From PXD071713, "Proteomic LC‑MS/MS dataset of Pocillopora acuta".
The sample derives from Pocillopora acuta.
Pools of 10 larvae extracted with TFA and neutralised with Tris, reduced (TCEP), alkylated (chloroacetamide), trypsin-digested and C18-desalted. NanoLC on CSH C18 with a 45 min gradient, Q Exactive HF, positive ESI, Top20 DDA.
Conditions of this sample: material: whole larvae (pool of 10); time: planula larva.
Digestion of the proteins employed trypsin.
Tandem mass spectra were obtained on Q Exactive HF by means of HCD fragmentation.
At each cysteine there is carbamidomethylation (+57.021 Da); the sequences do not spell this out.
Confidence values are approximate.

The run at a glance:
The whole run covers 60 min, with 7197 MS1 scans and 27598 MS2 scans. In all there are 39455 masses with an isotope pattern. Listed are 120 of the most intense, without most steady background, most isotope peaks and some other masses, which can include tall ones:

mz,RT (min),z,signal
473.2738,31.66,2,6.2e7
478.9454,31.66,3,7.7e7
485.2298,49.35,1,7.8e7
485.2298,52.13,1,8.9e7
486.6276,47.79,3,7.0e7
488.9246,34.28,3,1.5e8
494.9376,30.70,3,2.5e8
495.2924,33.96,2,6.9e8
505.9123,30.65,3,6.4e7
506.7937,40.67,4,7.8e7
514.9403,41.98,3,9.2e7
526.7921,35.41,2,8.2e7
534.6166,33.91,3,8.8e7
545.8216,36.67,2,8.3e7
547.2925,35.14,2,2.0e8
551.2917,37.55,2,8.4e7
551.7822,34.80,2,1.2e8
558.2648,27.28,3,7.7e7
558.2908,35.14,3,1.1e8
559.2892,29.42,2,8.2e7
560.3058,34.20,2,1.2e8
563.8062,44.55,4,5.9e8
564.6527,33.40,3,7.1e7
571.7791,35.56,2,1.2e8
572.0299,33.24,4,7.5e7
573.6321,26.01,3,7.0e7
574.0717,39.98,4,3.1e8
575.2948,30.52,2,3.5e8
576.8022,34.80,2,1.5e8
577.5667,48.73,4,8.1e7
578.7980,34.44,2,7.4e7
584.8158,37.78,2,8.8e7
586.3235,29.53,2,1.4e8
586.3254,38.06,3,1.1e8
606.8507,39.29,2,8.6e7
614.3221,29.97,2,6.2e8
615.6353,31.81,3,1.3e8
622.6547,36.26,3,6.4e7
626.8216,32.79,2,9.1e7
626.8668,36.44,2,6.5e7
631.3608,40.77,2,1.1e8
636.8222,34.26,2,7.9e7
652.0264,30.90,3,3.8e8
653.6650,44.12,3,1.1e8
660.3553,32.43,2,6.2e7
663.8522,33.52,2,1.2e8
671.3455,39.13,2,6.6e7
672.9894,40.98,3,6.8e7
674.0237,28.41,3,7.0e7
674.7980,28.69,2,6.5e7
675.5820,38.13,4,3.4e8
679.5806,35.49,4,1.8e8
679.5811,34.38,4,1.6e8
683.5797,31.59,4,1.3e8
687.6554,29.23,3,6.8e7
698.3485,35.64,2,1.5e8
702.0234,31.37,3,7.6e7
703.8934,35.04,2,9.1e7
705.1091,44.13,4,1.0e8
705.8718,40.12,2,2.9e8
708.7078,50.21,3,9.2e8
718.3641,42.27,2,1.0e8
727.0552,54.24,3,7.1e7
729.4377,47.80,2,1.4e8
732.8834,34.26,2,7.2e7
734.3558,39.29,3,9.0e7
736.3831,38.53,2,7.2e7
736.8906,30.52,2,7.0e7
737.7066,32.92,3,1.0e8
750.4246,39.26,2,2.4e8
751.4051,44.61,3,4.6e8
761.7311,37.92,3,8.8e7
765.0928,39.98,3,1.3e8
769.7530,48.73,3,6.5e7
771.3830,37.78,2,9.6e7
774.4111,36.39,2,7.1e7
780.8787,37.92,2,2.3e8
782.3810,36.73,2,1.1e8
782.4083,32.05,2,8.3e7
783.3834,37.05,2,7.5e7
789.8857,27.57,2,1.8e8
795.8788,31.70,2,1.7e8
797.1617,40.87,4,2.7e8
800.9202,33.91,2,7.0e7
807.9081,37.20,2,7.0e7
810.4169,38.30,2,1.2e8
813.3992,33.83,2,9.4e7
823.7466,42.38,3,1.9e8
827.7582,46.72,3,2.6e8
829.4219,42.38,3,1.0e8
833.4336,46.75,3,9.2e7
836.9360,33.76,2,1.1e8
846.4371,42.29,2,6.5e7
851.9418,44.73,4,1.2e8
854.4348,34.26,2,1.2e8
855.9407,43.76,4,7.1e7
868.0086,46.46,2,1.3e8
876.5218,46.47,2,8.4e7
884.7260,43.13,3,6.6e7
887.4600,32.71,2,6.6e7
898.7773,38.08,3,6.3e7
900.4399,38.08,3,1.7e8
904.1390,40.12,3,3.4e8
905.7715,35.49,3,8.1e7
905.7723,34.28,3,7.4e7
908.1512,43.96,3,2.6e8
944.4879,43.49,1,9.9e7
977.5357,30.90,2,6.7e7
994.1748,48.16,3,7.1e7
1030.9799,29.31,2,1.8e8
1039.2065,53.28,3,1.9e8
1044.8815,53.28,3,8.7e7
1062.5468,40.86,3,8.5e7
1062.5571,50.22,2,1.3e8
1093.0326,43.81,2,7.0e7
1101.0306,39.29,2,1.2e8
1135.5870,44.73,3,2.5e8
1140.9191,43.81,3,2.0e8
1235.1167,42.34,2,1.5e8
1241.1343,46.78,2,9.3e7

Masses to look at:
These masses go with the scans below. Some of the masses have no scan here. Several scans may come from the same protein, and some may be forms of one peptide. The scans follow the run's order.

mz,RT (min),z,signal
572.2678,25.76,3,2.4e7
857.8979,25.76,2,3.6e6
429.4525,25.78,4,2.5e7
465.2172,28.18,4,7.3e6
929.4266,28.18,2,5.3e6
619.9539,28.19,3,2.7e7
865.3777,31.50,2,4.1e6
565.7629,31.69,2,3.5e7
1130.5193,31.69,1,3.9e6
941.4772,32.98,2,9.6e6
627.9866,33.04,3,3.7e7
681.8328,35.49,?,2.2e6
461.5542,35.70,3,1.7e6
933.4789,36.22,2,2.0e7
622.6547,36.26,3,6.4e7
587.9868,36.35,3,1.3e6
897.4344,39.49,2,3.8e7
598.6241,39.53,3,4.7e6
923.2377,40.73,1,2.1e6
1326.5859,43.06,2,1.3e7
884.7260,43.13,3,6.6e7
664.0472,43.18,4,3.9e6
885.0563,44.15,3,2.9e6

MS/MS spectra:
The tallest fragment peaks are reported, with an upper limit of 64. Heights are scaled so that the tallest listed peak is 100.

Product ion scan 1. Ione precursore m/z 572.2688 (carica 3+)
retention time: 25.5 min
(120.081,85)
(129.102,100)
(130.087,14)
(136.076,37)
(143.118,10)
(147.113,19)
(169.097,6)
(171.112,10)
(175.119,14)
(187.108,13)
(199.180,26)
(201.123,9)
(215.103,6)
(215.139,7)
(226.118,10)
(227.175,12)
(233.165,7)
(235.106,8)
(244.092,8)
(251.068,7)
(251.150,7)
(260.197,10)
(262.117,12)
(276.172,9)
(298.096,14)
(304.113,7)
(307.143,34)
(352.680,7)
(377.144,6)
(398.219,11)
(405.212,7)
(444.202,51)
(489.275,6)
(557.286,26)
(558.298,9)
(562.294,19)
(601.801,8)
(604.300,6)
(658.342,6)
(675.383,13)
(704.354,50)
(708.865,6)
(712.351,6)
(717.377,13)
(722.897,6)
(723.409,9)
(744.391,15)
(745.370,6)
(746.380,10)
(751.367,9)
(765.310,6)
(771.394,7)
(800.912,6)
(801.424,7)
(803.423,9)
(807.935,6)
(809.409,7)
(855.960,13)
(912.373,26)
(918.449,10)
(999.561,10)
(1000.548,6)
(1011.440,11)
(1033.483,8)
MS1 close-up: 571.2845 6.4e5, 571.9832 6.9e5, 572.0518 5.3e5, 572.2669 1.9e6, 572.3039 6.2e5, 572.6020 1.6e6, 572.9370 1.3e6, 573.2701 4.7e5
Best candidate: FKENYDDVFIHCK
ID confidence: confident, 99%
Competing matches: nothing close
Fragment matches:
120.081 → imm(F)
129.102 → y_1-H2O
130.087 → y_1-NH3
136.076 → imm(Y)
147.113 → y_1
187.108 → internal DV-CO
215.103 → internal DV
244.092 → internal EN
251.150 → internal IH
276.172 → b_2
298.096 → internal HC
307.143 → y_2
352.680 → y_5(2+)
398.219 → internal FIH
405.212 → b_3
444.202 → y_3
557.286 → y_4
704.354 → y_5
803.423 → y_6
912.373 → b_7
918.449 → y_7
1011.440 → b_8
1033.483 → y_8

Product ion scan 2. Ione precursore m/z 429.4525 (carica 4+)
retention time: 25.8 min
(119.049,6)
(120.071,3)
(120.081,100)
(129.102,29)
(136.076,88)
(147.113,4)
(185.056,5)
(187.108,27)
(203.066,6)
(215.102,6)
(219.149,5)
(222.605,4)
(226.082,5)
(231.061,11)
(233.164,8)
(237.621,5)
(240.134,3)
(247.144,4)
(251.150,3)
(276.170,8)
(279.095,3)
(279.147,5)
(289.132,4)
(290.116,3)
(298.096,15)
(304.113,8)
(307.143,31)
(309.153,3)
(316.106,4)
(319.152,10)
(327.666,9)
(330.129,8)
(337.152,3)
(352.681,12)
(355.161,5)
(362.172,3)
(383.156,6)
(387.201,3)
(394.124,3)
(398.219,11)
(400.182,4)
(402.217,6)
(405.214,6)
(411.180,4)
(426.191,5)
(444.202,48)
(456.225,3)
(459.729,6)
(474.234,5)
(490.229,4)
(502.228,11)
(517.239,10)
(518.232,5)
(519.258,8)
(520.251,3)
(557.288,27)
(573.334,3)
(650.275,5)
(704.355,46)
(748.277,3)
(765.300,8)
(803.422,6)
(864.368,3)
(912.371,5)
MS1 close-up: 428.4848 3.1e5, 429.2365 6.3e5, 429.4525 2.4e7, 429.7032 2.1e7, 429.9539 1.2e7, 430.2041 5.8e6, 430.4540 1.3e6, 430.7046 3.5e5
The same neutral mass as scan 1, at another charge and at about the same time. Shared peaks include scan 1's b_7, y_1, y_2, y_3, y_4, y_5, y_5(2+) and y_6.
Best candidate: FKENYDDVFIHCK
ID confidence: confident, 99%
Competing matches: nothing close
Fragment matches:
120.081 → imm(F)
129.102 → y_1-H2O
136.076 → imm(Y)
147.113 → y_1
187.108 → internal DV-CO
203.066 → internal DD-CO
215.102 → internal DV
219.149 → internal VF-CO
222.605 → y_3(2+)
231.061 → internal DD
247.144 → internal VF
251.150 → internal IH
276.170 → b_2
279.095 → internal YD
279.147 → y_4(2+)
289.132 → y_2-H2O
290.116 → y_2-NH3
298.096 → internal HC
307.143 → y_2
330.129 → internal DDV
352.681 → y_5(2+)
362.172 → internal DVF
387.201 → b_3-H2O
394.124 → internal YDD
398.219 → internal FIH
402.217 → y_6(2+)
405.214 → b_3
411.180 → internal IHC
426.191 → y_3-H2O
444.202 → y_3
459.729 → y_7(2+)
502.228 → b_4-NH3
517.239 → y_8(2+)
519.258 → b_4
557.288 → y_4
704.355 → y_5
803.422 → y_6
912.371 → b_7

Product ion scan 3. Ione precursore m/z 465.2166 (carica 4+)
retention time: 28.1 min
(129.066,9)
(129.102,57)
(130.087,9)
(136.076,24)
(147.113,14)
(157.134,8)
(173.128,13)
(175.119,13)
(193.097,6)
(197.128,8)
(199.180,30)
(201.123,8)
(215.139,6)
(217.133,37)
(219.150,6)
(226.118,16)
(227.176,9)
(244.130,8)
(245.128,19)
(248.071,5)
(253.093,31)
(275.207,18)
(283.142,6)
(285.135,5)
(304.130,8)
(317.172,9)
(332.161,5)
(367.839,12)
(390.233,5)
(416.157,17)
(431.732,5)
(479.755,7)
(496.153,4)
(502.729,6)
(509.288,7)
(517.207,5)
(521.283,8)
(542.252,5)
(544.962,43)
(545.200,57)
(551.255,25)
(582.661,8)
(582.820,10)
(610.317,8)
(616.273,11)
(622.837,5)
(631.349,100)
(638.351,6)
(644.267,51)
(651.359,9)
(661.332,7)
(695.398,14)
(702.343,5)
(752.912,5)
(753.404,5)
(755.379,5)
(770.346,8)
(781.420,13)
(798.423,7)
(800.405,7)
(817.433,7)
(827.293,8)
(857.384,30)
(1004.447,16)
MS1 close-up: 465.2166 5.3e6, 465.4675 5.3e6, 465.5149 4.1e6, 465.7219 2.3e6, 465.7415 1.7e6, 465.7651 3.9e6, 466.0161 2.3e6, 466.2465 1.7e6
Best candidate: DHYEVIPFSCGYDKK
ID confidence: confident, 99%
Competing matches: nothing close
Fragment matches:
129.102 → y_1-H2O
130.087 → y_1-NH3
136.076 → imm(Y)
147.113 → y_1
253.093 → b_2
275.207 → y_2
332.161 → internal PFS
367.839 → y_9(3+)
390.233 → y_3
416.157 → b_3
496.153 → internal CGYD
502.729 → y_8(2+)
517.207 → a_4
542.252 → y_9-H2O(2+)
545.200 → b_4
551.255 → y_9(2+)
610.317 → y_5
616.273 → a_5
644.267 → b_5
770.346 → y_6
857.384 → y_7
1004.447 → y_8

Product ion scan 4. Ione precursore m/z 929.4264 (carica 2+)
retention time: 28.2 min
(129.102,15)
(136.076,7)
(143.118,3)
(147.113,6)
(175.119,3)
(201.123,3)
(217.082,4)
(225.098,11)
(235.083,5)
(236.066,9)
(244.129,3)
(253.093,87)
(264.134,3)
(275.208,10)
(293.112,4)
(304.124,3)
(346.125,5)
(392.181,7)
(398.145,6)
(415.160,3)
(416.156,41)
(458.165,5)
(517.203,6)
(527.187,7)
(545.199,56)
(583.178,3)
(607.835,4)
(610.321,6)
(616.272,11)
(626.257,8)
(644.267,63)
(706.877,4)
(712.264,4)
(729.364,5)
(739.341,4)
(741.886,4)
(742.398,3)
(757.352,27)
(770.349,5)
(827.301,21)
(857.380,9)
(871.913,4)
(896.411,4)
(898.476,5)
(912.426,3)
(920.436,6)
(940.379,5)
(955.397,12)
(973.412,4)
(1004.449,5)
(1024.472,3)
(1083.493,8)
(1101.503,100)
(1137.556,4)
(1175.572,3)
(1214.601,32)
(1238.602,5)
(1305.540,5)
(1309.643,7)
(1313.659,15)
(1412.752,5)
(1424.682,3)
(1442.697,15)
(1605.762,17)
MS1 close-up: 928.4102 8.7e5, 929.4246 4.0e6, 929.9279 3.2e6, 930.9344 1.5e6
The same neutral mass as scan 3, at another charge and at about the same time. The peaks in common include scan 3's b_4, b_5, y_1, y_2, y_5, y_6, y_7 and y_8.
Best candidate: DHYEVIPFSCGYDKK
ID confidence: confident, 99%
Competing matches: nothing close
Fragment matches:
129.102 → y_1-H2O
136.076 → imm(Y)
147.113 → y_1
225.098 → a_2
235.083 → b_2-H2O
244.129 → internal DK
253.093 → b_2
275.208 → y_2
293.112 → internal YE
392.181 → internal YEV
398.145 → b_3-H2O
416.156 → b_3
517.203 → a_4
527.187 → b_4-H2O
545.199 → b_4
610.321 → y_5
616.272 → a_5
626.257 → b_5-H2O
644.267 → b_5
739.341 → b_6-H2O
757.352 → b_6
770.349 → y_6
857.380 → y_7
871.913 → y_14(2+)
1004.449 → y_8
1083.493 → y_9-H2O
1101.503 → y_9
1313.659 → y_11
1424.682 → y_12-H2O
1442.697 → y_12
1605.762 → y_13

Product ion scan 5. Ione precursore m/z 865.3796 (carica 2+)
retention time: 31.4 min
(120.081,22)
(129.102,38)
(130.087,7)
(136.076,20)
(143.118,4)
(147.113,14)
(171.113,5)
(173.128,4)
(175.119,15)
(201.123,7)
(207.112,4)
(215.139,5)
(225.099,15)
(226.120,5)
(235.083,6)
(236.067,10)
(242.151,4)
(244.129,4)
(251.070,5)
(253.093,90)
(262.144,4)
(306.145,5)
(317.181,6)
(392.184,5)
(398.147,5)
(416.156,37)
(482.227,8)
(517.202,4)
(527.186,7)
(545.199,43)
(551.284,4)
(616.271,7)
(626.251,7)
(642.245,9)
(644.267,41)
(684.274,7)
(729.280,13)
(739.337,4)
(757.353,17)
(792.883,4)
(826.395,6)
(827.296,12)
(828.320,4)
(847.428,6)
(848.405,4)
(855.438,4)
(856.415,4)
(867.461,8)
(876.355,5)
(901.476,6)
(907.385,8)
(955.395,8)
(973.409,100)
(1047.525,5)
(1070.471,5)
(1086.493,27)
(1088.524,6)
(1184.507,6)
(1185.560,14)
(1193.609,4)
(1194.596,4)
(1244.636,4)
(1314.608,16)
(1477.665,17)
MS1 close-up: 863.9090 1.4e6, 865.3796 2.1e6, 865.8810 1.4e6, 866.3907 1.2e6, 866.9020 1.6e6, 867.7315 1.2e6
Relative to scan 3, this peptide measures about 128.09 Da lighter. Shared peaks include that scan's b_2, b_3, b_4, b_5 and y_1. Moved by the same mass: that scan's y_5 to 482.227 (y_4 here), y_7 to 729.280 (y_6 here), y_8 to 876.355 (y_7 here).
Best candidate: DHYEVIPFSCGYDK
ID confidence: confident, 99%
Competing matches: nothing close
Fragment matches:
120.081 → imm(F)
129.102 → y_1-H2O
130.087 → y_1-NH3
136.076 → imm(Y)
147.113 → y_1
225.099 → a_2
235.083 → b_2-H2O
244.129 → y_2-H2O
253.093 → b_2
392.184 → internal YEV
398.147 → b_3-H2O
416.156 → b_3
482.227 → y_4
517.202 → a_4
527.186 → b_4-H2O
545.199 → b_4
616.271 → a_5
626.251 → b_5-H2O
644.267 → b_5
729.280 → y_6
739.337 → y_12(2+)
757.353 → b_6
876.355 → y_7
955.395 → y_8-H2O
973.409 → y_8
1086.493 → y_9
1185.560 → y_10
1314.608 → y_11
1477.665 → y_12

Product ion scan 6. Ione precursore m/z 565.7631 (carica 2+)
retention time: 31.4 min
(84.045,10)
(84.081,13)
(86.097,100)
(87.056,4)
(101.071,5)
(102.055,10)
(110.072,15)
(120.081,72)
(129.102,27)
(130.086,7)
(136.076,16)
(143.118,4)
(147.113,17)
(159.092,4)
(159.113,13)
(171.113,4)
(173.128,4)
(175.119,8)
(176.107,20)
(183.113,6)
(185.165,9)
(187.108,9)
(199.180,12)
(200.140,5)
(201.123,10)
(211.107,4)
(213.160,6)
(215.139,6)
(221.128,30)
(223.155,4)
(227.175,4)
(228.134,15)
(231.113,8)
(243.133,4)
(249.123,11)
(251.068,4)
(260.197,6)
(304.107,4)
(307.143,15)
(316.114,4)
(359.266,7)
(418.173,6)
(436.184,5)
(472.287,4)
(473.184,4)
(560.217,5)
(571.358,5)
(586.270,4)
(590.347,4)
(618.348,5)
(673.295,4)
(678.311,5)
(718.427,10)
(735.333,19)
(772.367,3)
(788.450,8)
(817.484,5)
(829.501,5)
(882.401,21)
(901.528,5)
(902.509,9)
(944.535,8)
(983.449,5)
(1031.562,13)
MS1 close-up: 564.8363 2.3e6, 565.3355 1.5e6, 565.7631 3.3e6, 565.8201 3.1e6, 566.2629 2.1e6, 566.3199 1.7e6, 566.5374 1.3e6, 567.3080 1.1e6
Best candidate: FTFGLEECK
ID confidence: confident, 99%
Competing matches: nothing close
Fragment matches:
84.045 → imm(E-H2O)
84.081 → imm(K-NH3)
86.097 → imm(L/I)
102.055 → imm(E)
120.081 → imm(F)
129.102 → y_1-H2O
130.086 → y_1-NH3
143.118 → internal GL-CO
147.113 → y_1
171.113 → internal GL
215.139 → internal LE-CO
221.128 → a_2
231.113 → b_2-H2O
243.133 → internal LE
249.123 → b_2
307.143 → y_2
418.173 → y_3-H2O
436.184 → y_3
678.311 → y_5
735.333 → y_6
882.401 → y_7
983.449 → y_8

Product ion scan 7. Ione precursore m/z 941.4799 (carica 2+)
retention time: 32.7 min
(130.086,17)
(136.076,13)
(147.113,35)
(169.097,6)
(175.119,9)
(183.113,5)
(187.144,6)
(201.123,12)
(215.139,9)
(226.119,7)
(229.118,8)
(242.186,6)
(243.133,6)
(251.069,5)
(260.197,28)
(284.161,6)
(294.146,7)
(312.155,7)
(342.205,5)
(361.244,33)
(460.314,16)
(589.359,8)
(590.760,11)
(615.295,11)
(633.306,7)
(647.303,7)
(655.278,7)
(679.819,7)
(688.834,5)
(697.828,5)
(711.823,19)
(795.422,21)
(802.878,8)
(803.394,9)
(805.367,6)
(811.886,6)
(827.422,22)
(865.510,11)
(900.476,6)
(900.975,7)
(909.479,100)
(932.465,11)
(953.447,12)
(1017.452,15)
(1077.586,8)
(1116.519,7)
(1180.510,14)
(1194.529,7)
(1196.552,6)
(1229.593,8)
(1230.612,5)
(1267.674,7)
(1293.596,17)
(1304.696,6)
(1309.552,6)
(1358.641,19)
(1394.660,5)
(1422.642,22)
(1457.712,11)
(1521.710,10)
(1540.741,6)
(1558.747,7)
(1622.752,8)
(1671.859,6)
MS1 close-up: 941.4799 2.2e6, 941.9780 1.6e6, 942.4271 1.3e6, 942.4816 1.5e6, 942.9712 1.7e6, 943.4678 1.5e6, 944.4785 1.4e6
Best candidate: IDIM(ox)CRPDYIEVTLK
ID confidence: confident, 99%
Competing matches: nothing close
Fragment matches:
130.086 → y_1-NH3
136.076 → imm(Y)
147.113 → y_1
187.144 → internal TL-CO
201.123 → a_2
215.139 → internal TL
229.118 → b_2
242.186 → y_2-H2O
243.133 → internal IE
260.197 → y_2
342.205 → b_3
361.244 → y_3
460.314 → y_4
589.359 → y_5
590.760 → b_9(2+)
647.303 → b_10(2+)
711.823 → b_11(2+)
795.422 → y_13-CH4SO(2+)
802.878 → b_13-H2O(2+)
805.367 → b_6
811.886 → b_13(2+)
827.422 → y_13(2+)
865.510 → y_7
909.479 → prec-CH4SO(2+)
932.465 → prec-H2O(2+)
953.447 → b_8-CH4SO
1017.452 → b_8
1077.586 → y_9
1116.519 → b_9-CH4SO
1180.510 → b_9
1229.593 → b_10-CH4SO
1293.596 → b_10
1358.641 → b_11-CH4SO
1422.642 → b_11
1457.712 → b_12-CH4SO
1521.710 → b_12
1540.741 → y_12
1622.752 → b_13

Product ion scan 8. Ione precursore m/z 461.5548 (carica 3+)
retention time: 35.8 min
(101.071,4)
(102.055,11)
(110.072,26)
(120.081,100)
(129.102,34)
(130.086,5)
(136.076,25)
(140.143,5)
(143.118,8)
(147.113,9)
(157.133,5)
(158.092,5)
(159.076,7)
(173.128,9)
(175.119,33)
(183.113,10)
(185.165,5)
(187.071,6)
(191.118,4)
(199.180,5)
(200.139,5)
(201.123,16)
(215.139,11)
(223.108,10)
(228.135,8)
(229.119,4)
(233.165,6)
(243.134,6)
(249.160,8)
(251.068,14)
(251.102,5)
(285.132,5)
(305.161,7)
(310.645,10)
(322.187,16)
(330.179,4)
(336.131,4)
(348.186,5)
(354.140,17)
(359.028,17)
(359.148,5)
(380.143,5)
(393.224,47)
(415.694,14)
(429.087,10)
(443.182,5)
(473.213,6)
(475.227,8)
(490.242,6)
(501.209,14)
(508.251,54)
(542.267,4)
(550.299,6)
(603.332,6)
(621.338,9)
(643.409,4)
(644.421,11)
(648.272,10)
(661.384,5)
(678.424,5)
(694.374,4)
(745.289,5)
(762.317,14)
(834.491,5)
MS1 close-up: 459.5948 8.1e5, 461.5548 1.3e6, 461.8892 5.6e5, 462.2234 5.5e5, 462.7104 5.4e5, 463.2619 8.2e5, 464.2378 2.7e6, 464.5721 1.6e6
Best candidate: SEHFFNLDAFR
ID confidence: confident, 99%
Competing matches: nothing close
Fragment matches:
102.055 → imm(E)
110.072 → imm(H)
120.081 → imm(F)
158.092 → y_1-NH3
159.076 → internal DA-CO
175.119 → y_1
187.071 → internal DA
200.139 → internal NL-CO
201.123 → internal LD-CO
228.135 → internal NL
229.119 → internal LD
285.132 → internal HF
305.161 → y_2-NH3
322.187 → y_2
336.131 → b_3-H2O
354.140 → b_3
393.224 → y_3
473.213 → a_4
490.242 → y_4-H2O
501.209 → b_4
508.251 → y_4
621.338 → y_5
648.272 → b_5
745.289 → b_6-NH3
762.317 → b_6

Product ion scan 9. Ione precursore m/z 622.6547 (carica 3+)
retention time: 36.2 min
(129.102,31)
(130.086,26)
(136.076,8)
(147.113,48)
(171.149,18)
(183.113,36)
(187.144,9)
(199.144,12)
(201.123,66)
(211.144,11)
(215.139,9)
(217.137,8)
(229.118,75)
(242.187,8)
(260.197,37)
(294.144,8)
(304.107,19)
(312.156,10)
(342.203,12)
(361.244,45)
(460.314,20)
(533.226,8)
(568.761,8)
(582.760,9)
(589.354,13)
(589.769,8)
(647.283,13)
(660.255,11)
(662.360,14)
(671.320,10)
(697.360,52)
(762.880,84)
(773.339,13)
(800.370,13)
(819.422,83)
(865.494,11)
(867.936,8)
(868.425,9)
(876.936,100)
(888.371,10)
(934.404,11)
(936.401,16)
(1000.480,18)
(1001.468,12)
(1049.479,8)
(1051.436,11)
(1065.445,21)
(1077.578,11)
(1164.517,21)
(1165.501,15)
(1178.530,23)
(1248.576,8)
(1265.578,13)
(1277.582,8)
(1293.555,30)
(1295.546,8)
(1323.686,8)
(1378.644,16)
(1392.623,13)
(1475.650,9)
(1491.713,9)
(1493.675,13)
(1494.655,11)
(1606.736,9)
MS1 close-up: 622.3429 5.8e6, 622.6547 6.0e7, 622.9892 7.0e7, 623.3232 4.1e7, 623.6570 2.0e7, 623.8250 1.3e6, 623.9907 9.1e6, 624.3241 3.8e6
Against scan 7, this peptide measures about 16.00 Da lighter. Shared peaks include scan 7's b_3, y_1, y_2, y_3, y_4, y_5, y_7 and y_9. Moved by the same mass, divided by the ion's charge: that scan's b_9 to 1164.517, b_9(2+) to 582.760, y_13(2+) to 819.422.
Best candidate: IDIMCRPDYIEVTLK
ID confidence: confident, 99%
Competing matches: nothing close
Fragment matches:
129.102 → y_1-H2O
130.086 → y_1-NH3
136.076 → imm(Y)
147.113 → y_1
187.144 → internal TL-CO
201.123 → a_2
215.139 → internal TL
229.118 → b_2
242.187 → y_2-H2O
260.197 → y_2
342.203 → b_3
361.244 → y_3
460.314 → y_4
582.760 → b_9(2+)
589.354 → y_5
697.360 → y_11(2+)
762.880 → y_12(2+)
819.422 → y_13(2+)
865.494 → y_7
867.936 → y_14-H2O(2+)
876.936 → y_14(2+)
1077.578 → y_9
1164.517 → b_9

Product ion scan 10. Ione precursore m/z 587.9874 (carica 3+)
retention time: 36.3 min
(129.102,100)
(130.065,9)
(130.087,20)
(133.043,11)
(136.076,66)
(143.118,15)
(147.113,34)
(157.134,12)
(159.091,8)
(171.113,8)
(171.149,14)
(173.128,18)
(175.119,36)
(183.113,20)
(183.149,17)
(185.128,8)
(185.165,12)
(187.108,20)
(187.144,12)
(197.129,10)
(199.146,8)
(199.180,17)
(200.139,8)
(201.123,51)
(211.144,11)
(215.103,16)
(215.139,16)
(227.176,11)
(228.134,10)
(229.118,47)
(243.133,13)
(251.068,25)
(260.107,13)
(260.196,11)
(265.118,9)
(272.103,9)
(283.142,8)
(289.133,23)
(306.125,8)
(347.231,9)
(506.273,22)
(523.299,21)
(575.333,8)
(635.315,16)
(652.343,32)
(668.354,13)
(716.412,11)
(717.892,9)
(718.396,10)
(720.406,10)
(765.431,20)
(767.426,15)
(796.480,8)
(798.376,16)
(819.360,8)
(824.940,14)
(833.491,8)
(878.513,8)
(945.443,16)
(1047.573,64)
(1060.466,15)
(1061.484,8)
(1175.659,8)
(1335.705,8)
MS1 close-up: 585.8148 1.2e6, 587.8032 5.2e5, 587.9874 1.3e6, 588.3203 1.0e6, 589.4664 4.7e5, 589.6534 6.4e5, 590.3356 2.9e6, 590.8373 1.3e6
Best candidate: IDVVCKPDFIEVSLK
ID confidence: confident, 99%
Competing matches: nothing close
Fragment matches:
129.102 → y_1-H2O
130.087 → y_1-NH3
133.043 → imm(C(cam))
147.113 → y_1
201.123 → a_2
215.139 → y_4-NH3(2+)
229.118 → b_2
260.196 → y_2
347.231 → y_3
575.333 → y_5
668.354 → y_11(2+)
717.892 → y_12(2+)
718.396 → y_12(2+) isotope
767.426 → y_13(2+)
824.940 → y_14(2+)
1047.573 → y_9
1175.659 → y_10
1335.705 → y_11
Likely co-fragmented peptide: M(ox)WEYEELLEGYKR [z=3] - y_1 175.119, y_4 523.299, y_5 652.343, y_6 765.431, y_7 878.513

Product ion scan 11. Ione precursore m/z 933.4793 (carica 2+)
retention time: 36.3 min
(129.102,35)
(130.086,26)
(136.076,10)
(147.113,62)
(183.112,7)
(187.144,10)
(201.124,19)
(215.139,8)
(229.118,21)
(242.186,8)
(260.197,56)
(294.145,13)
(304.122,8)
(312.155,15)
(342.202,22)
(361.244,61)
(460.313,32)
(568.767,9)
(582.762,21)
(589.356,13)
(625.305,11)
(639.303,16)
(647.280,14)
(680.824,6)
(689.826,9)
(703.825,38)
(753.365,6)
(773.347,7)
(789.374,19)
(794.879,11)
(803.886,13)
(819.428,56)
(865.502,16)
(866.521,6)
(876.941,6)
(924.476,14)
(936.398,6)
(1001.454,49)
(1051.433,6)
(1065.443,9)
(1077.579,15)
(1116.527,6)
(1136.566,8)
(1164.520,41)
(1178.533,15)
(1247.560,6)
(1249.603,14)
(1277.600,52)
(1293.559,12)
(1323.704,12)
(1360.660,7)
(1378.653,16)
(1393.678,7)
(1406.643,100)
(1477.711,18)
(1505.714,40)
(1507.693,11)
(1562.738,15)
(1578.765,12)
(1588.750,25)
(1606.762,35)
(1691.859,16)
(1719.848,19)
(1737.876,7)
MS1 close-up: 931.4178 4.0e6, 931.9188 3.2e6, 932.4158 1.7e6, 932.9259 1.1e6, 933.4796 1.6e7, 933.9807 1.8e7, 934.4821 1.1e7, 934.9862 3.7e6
The same neutral mass as scan 9, in a different charge state and at about the same time. The peaks in common include scan 9's y_2, y_3, y_4, y_5, y_7, y_9, y_13(2+) and y_14(2+).
Best candidate: IDIMCRPDYIEVTLK
ID confidence: confident, 99%
Competing matches: nothing close
Fragment matches:
129.102 → y_1-H2O
130.086 → y_1-NH3
136.076 → imm(Y)
147.113 → y_1
187.144 → internal TL-CO
201.124 → a_2
215.139 → internal TL
229.118 → b_2
242.186 → y_2-H2O
260.197 → y_2
342.202 → b_3
361.244 → y_3
460.313 → y_4
582.762 → b_9(2+)
589.356 → y_5
639.303 → b_10(2+)
703.825 → b_11(2+)
753.365 → b_12(2+)
789.374 → b_6
794.879 → b_13-H2O(2+)
803.886 → b_13(2+)
819.428 → y_13(2+)
865.502 → y_7
876.941 → y_14(2+)
924.476 → prec-H2O(2+)
1001.454 → b_8
1077.579 → y_9
1164.520 → b_9
1249.603 → a_10
1277.600 → b_10
1378.653 → a_11
1406.643 → b_11
1477.711 → a_12
1505.714 → b_12
1578.765 → a_13
1588.750 → b_13-H2O
1606.762 → b_13
1691.859 → a_14
1719.848 → b_14

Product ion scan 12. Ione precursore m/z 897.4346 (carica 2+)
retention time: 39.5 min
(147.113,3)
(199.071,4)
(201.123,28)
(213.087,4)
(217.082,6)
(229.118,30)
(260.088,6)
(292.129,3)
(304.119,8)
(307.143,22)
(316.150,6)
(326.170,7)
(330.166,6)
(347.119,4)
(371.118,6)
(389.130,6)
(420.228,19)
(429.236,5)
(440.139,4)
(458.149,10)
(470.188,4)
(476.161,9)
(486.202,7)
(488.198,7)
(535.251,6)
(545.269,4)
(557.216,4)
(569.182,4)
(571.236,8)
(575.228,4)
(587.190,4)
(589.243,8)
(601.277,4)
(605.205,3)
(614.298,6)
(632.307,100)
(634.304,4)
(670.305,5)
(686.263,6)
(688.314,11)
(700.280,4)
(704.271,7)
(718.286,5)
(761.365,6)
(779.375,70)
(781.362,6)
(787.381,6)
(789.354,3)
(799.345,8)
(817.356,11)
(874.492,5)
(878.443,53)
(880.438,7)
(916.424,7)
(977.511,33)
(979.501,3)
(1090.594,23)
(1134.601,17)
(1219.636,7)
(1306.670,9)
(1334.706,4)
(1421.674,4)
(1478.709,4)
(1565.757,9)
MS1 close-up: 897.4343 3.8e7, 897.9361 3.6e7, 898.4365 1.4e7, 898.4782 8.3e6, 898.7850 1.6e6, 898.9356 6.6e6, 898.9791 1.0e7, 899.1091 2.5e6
Best candidate: VESGDSELVVFPDLCK
ID confidence: confident, 99%
Competing matches: nothing close
Fragment matches:
147.113 → y_1
199.071 → internal ES-H2O
201.123 → a_2
213.087 → internal PD
217.082 → internal ES
229.118 → b_2
260.088 → internal SGD
307.143 → y_2
316.150 → b_3
326.170 → internal PDL
330.166 → internal SEL
347.119 → internal SGDS
389.130 → internal ESGD
420.228 → y_3
429.236 → internal SELV
470.188 → b_5-H2O
486.202 → internal PDLC
488.198 → b_5
535.251 → y_4
557.216 → b_6-H2O
575.228 → b_6
614.298 → y_5-H2O
632.307 → y_5
686.263 → b_7-H2O
704.271 → b_7
761.365 → y_6-H2O
779.375 → y_6
799.345 → b_8-H2O
817.356 → b_8
878.443 → y_7
916.424 → b_9
977.511 → y_8
1090.594 → y_9
1219.636 → y_10
1306.670 → y_11
1478.709 → y_13
1565.757 → y_14

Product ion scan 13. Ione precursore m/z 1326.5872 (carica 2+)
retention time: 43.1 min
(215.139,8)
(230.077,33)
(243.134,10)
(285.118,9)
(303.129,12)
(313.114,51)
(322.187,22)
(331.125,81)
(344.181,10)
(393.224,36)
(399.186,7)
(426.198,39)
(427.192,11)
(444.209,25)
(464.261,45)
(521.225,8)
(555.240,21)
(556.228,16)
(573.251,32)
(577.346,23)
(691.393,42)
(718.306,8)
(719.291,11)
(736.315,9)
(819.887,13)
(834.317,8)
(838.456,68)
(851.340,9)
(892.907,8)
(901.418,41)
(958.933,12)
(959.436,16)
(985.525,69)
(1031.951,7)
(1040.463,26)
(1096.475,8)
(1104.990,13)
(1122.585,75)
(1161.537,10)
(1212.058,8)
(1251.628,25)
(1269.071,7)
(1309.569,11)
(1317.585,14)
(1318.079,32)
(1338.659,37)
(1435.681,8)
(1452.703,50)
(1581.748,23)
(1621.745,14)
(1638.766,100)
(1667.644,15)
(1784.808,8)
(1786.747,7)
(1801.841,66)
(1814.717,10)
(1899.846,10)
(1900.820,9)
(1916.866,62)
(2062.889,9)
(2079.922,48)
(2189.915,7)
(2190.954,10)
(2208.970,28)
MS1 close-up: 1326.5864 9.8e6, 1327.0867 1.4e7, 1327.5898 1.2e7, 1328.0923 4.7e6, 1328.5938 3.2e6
Best candidate: DNTLEYDYGENSEHFFNLAAFR
ID confidence: confident, 99%
Competing matches: nothing close
Fragment matches:
215.139 → internal TL
230.077 → b_2
243.134 → internal LE
303.129 → a_3
313.114 → b_3-H2O
322.187 → y_2
331.125 → b_3
344.181 → internal TLE
393.224 → y_3
426.198 → b_4-H2O
444.209 → b_4
464.261 → y_4
521.225 → internal LEYD
555.240 → b_5-H2O
556.228 → b_5-NH3
573.251 → b_5
577.346 → y_5
691.393 → y_6
718.306 → b_6-H2O
719.291 → b_6-NH3
736.315 → b_6
819.887 → y_14(2+)
838.456 → y_7
851.340 → b_7
892.907 → y_15-NH3(2+)
901.418 → y_15(2+)
958.933 → y_16(2+)
959.436 → y_16(2+) isotope
985.525 → y_8
1031.951 → y_17-NH3(2+)
1040.463 → y_17(2+)
1096.475 → y_18-NH3(2+)
1104.990 → y_18(2+)
1122.585 → y_9
1161.537 → y_19(2+)
1212.058 → y_20(2+)
1251.628 → y_10
1269.071 → y_21(2+)
1317.585 → prec-H2O(2+)
1318.079 → prec-NH3(2+)
1338.659 → y_11
1435.681 → y_12-NH3
1452.703 → y_12
1581.748 → y_13
1621.745 → y_14-NH3
1638.766 → y_14
1667.644 → b_14
1784.808 → y_15-NH3
1801.841 → y_15
1814.717 → b_15
1899.846 → y_16-NH3
1916.866 → y_16
2062.889 → y_17-NH3
2079.922 → y_17
2190.954 → y_18-H2O
2208.970 → y_18

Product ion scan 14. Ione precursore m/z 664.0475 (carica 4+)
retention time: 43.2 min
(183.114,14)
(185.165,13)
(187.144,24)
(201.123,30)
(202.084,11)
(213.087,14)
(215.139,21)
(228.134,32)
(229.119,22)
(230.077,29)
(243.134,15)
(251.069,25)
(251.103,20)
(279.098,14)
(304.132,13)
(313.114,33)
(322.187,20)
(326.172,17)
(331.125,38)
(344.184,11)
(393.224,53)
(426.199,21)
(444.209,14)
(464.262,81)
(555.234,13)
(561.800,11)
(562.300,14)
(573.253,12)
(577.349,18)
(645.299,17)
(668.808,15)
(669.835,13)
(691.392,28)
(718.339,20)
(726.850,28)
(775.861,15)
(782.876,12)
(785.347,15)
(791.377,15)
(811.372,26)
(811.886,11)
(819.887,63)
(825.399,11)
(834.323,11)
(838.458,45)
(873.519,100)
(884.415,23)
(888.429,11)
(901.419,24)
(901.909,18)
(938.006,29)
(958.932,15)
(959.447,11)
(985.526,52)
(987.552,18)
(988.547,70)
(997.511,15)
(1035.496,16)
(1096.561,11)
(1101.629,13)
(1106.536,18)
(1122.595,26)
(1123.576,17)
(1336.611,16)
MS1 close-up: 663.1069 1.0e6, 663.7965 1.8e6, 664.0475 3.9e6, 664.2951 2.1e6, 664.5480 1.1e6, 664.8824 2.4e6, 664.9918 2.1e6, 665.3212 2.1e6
Best candidate: DNTLEYDYGENSEHFFNLAAFR picked at isotope +1
ID confidence: confident, 99%
Competing matches: nothing close
Fragment matches:
187.144 → internal TL-CO
202.084 → a_2
215.139 → internal TL
228.134 → internal NL
230.077 → b_2
243.134 → internal LE
251.103 → internal YD-CO
279.098 → internal YD
313.114 → b_3-H2O
322.187 → y_2
326.172 → internal TLE-H2O
331.125 → b_3
344.184 → internal TLE
393.224 → y_3
426.199 → b_4-H2O
444.209 → b_4
464.262 → y_4
561.800 → y_9(2+)
562.300 → y_9(2+) isotope
573.253 → b_5
577.349 → y_5
669.835 → y_11(2+)
691.392 → y_6
718.339 → y_12-NH3(2+)
726.850 → y_12(2+)
791.377 → y_13(2+)
811.372 → y_14-NH3(2+)
819.887 → y_14(2+)
834.323 → b_14(2+)
838.458 → y_7
901.419 → y_15(2+)
958.932 → y_16(2+)
985.526 → y_8
1122.595 → y_9

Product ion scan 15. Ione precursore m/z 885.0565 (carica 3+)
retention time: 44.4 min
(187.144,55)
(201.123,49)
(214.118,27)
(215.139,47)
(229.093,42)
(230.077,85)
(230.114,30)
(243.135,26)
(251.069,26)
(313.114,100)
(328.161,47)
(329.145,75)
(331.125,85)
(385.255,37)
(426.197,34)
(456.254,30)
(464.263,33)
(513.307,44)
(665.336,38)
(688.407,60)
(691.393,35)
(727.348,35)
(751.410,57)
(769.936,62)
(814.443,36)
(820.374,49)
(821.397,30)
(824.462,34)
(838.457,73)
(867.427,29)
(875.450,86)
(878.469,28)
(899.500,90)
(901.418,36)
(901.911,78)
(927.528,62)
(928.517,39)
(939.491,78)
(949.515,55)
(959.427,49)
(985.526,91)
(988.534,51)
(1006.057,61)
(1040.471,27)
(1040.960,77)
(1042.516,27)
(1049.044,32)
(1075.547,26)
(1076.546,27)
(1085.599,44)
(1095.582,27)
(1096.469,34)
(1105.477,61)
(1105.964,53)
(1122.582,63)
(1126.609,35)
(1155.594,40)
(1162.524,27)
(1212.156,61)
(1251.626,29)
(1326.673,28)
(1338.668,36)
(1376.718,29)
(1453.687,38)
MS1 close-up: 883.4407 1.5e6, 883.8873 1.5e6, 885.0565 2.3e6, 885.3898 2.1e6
Against scan 13, the neutral mass is about 0.99 Da heavier. The peaks in common include scan 13's b_3, y_4, y_6, y_7, y_8, y_9, y_10 and y_11. Moved by the same mass, divided by the ion's charge: scan 13's y_12 to 1453.687, y_14(2+) to 820.374, y_15(2+) to 901.911, y_16(2+) to 959.427, y_17(2+) to 1040.960.
Best candidate: DNTLEYDYGEN(deam)SEHFFNLAAFR
ID confidence: confident, 98%
Competing matches: nothing close
Fragment matches:
230.077 → b_2
313.114 → b_3-H2O
331.125 → b_3
426.197 → b_4-H2O
464.263 → y_4
691.393 → y_6
727.348 → y_12(2+)
820.374 → y_14(2+)
838.457 → y_7
901.911 → y_15(2+)
959.427 → y_16(2+)
985.526 → y_8
1040.960 → y_17(2+)
1096.469 → y_18-H2O(2+)
1105.477 → y_18(2+)
1122.582 → y_9
1251.626 → y_10
1338.668 → y_11
1453.687 → y_12

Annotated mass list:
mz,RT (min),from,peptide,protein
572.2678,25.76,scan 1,FKENYDDVFIHCK,CUB and zona pellucida-like domain-containing protein 1 (A0AAU9XKK1)
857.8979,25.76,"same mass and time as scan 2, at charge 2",FKENYDDVFIHCK,CUB and zona pellucida-like domain-containing protein 1 (A0AAU9XKK1)
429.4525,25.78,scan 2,FKENYDDVFIHCK,CUB and zona pellucida-like domain-containing protein 1 (A0AAU9XKK1)
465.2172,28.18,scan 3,DHYEVIPFSCGYDKK,CUB and zona pellucida-like domain-containing protein 1 (A0AAU9XKK1)
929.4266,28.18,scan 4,DHYEVIPFSCGYDKK,CUB and zona pellucida-like domain-containing protein 1 (A0AAU9XKK1)
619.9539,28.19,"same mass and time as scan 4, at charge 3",DHYEVIPFSCGYDKK,CUB and zona pellucida-like domain-containing protein 1 (A0AAU9XKK1)
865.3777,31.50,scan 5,DHYEVIPFSCGYDK,CUB and zona pellucida-like domain-containing protein 1 (A0AAU9XKK1)
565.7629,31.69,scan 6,FTFGLEECK,CUB and zona pellucida-like domain-containing protein 1 (A0AAU9XKK1)
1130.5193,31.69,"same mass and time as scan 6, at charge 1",FTFGLEECK,CUB and zona pellucida-like domain-containing protein 1 (A0AAU9XKK1)
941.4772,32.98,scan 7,IDIM(ox)CRPDYIEVTLK,CUB and zona pellucida-like domain-containing protein 1 (A0AAU9XKK1)
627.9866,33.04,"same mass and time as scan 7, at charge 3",IDIM(ox)CRPDYIEVTLK,CUB and zona pellucida-like domain-containing protein 1 (A0AAU9XKK1)
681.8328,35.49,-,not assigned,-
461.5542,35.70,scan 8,SEHFFNLDAFR,CUB and zona pellucida-like domain-containing protein 1 (A0AAU9XKK1)
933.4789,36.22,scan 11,IDIMCRPDYIEVTLK,CUB and zona pellucida-like domain-containing protein 1 (A0AAU9XKK1)
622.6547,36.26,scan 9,IDIMCRPDYIEVTLK,CUB and zona pellucida-like domain-containing protein 1 (A0AAU9XKK1)
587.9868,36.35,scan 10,IDVVCKPDFIEVSLK,a variant or close relative of CUB and zona pellucida-like domain-containing protein 1 (A0AAU9XKK1)
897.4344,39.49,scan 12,VESGDSELVVFPDLCK,CUB and zona pellucida-like domain-containing protein 1 (A0AAU9XKK1)
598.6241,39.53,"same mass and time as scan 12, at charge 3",VESGDSELVVFPDLCK,CUB and zona pellucida-like domain-containing protein 1 (A0AAU9XKK1)
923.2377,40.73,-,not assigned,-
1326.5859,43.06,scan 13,DNTLEYDYGENSEHFFNLAAFR,CUB and zona pellucida-like domain-containing protein 1 (A0AAU9XKK1)
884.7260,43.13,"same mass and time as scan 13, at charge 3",DNTLEYDYGENSEHFFNLAAFR,CUB and zona pellucida-like domain-containing protein 1 (A0AAU9XKK1)
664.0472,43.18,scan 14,DNTLEYDYGENSEHFFNLAAFR picked at isotope +1,CUB and zona pellucida-like domain-containing protein 1 (A0AAU9XKK1)
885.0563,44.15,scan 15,DNTLEYDYGEN(deam)SEHFFNLAAFR,CUB and zona pellucida-like domain-containing protein 1 (A0AAU9XKK1)

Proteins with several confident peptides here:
- Scans 1, 2, 3, 4, 5, 6, 7, 8, 9, 10, 11, 12, 13, 14 and 15: 9 peptides of CUB and zona pellucida-like domain-containing protein 1 (PMEA_00024742, A0AAU9XKK1, Pocillopora meandrina) or of its close relatives.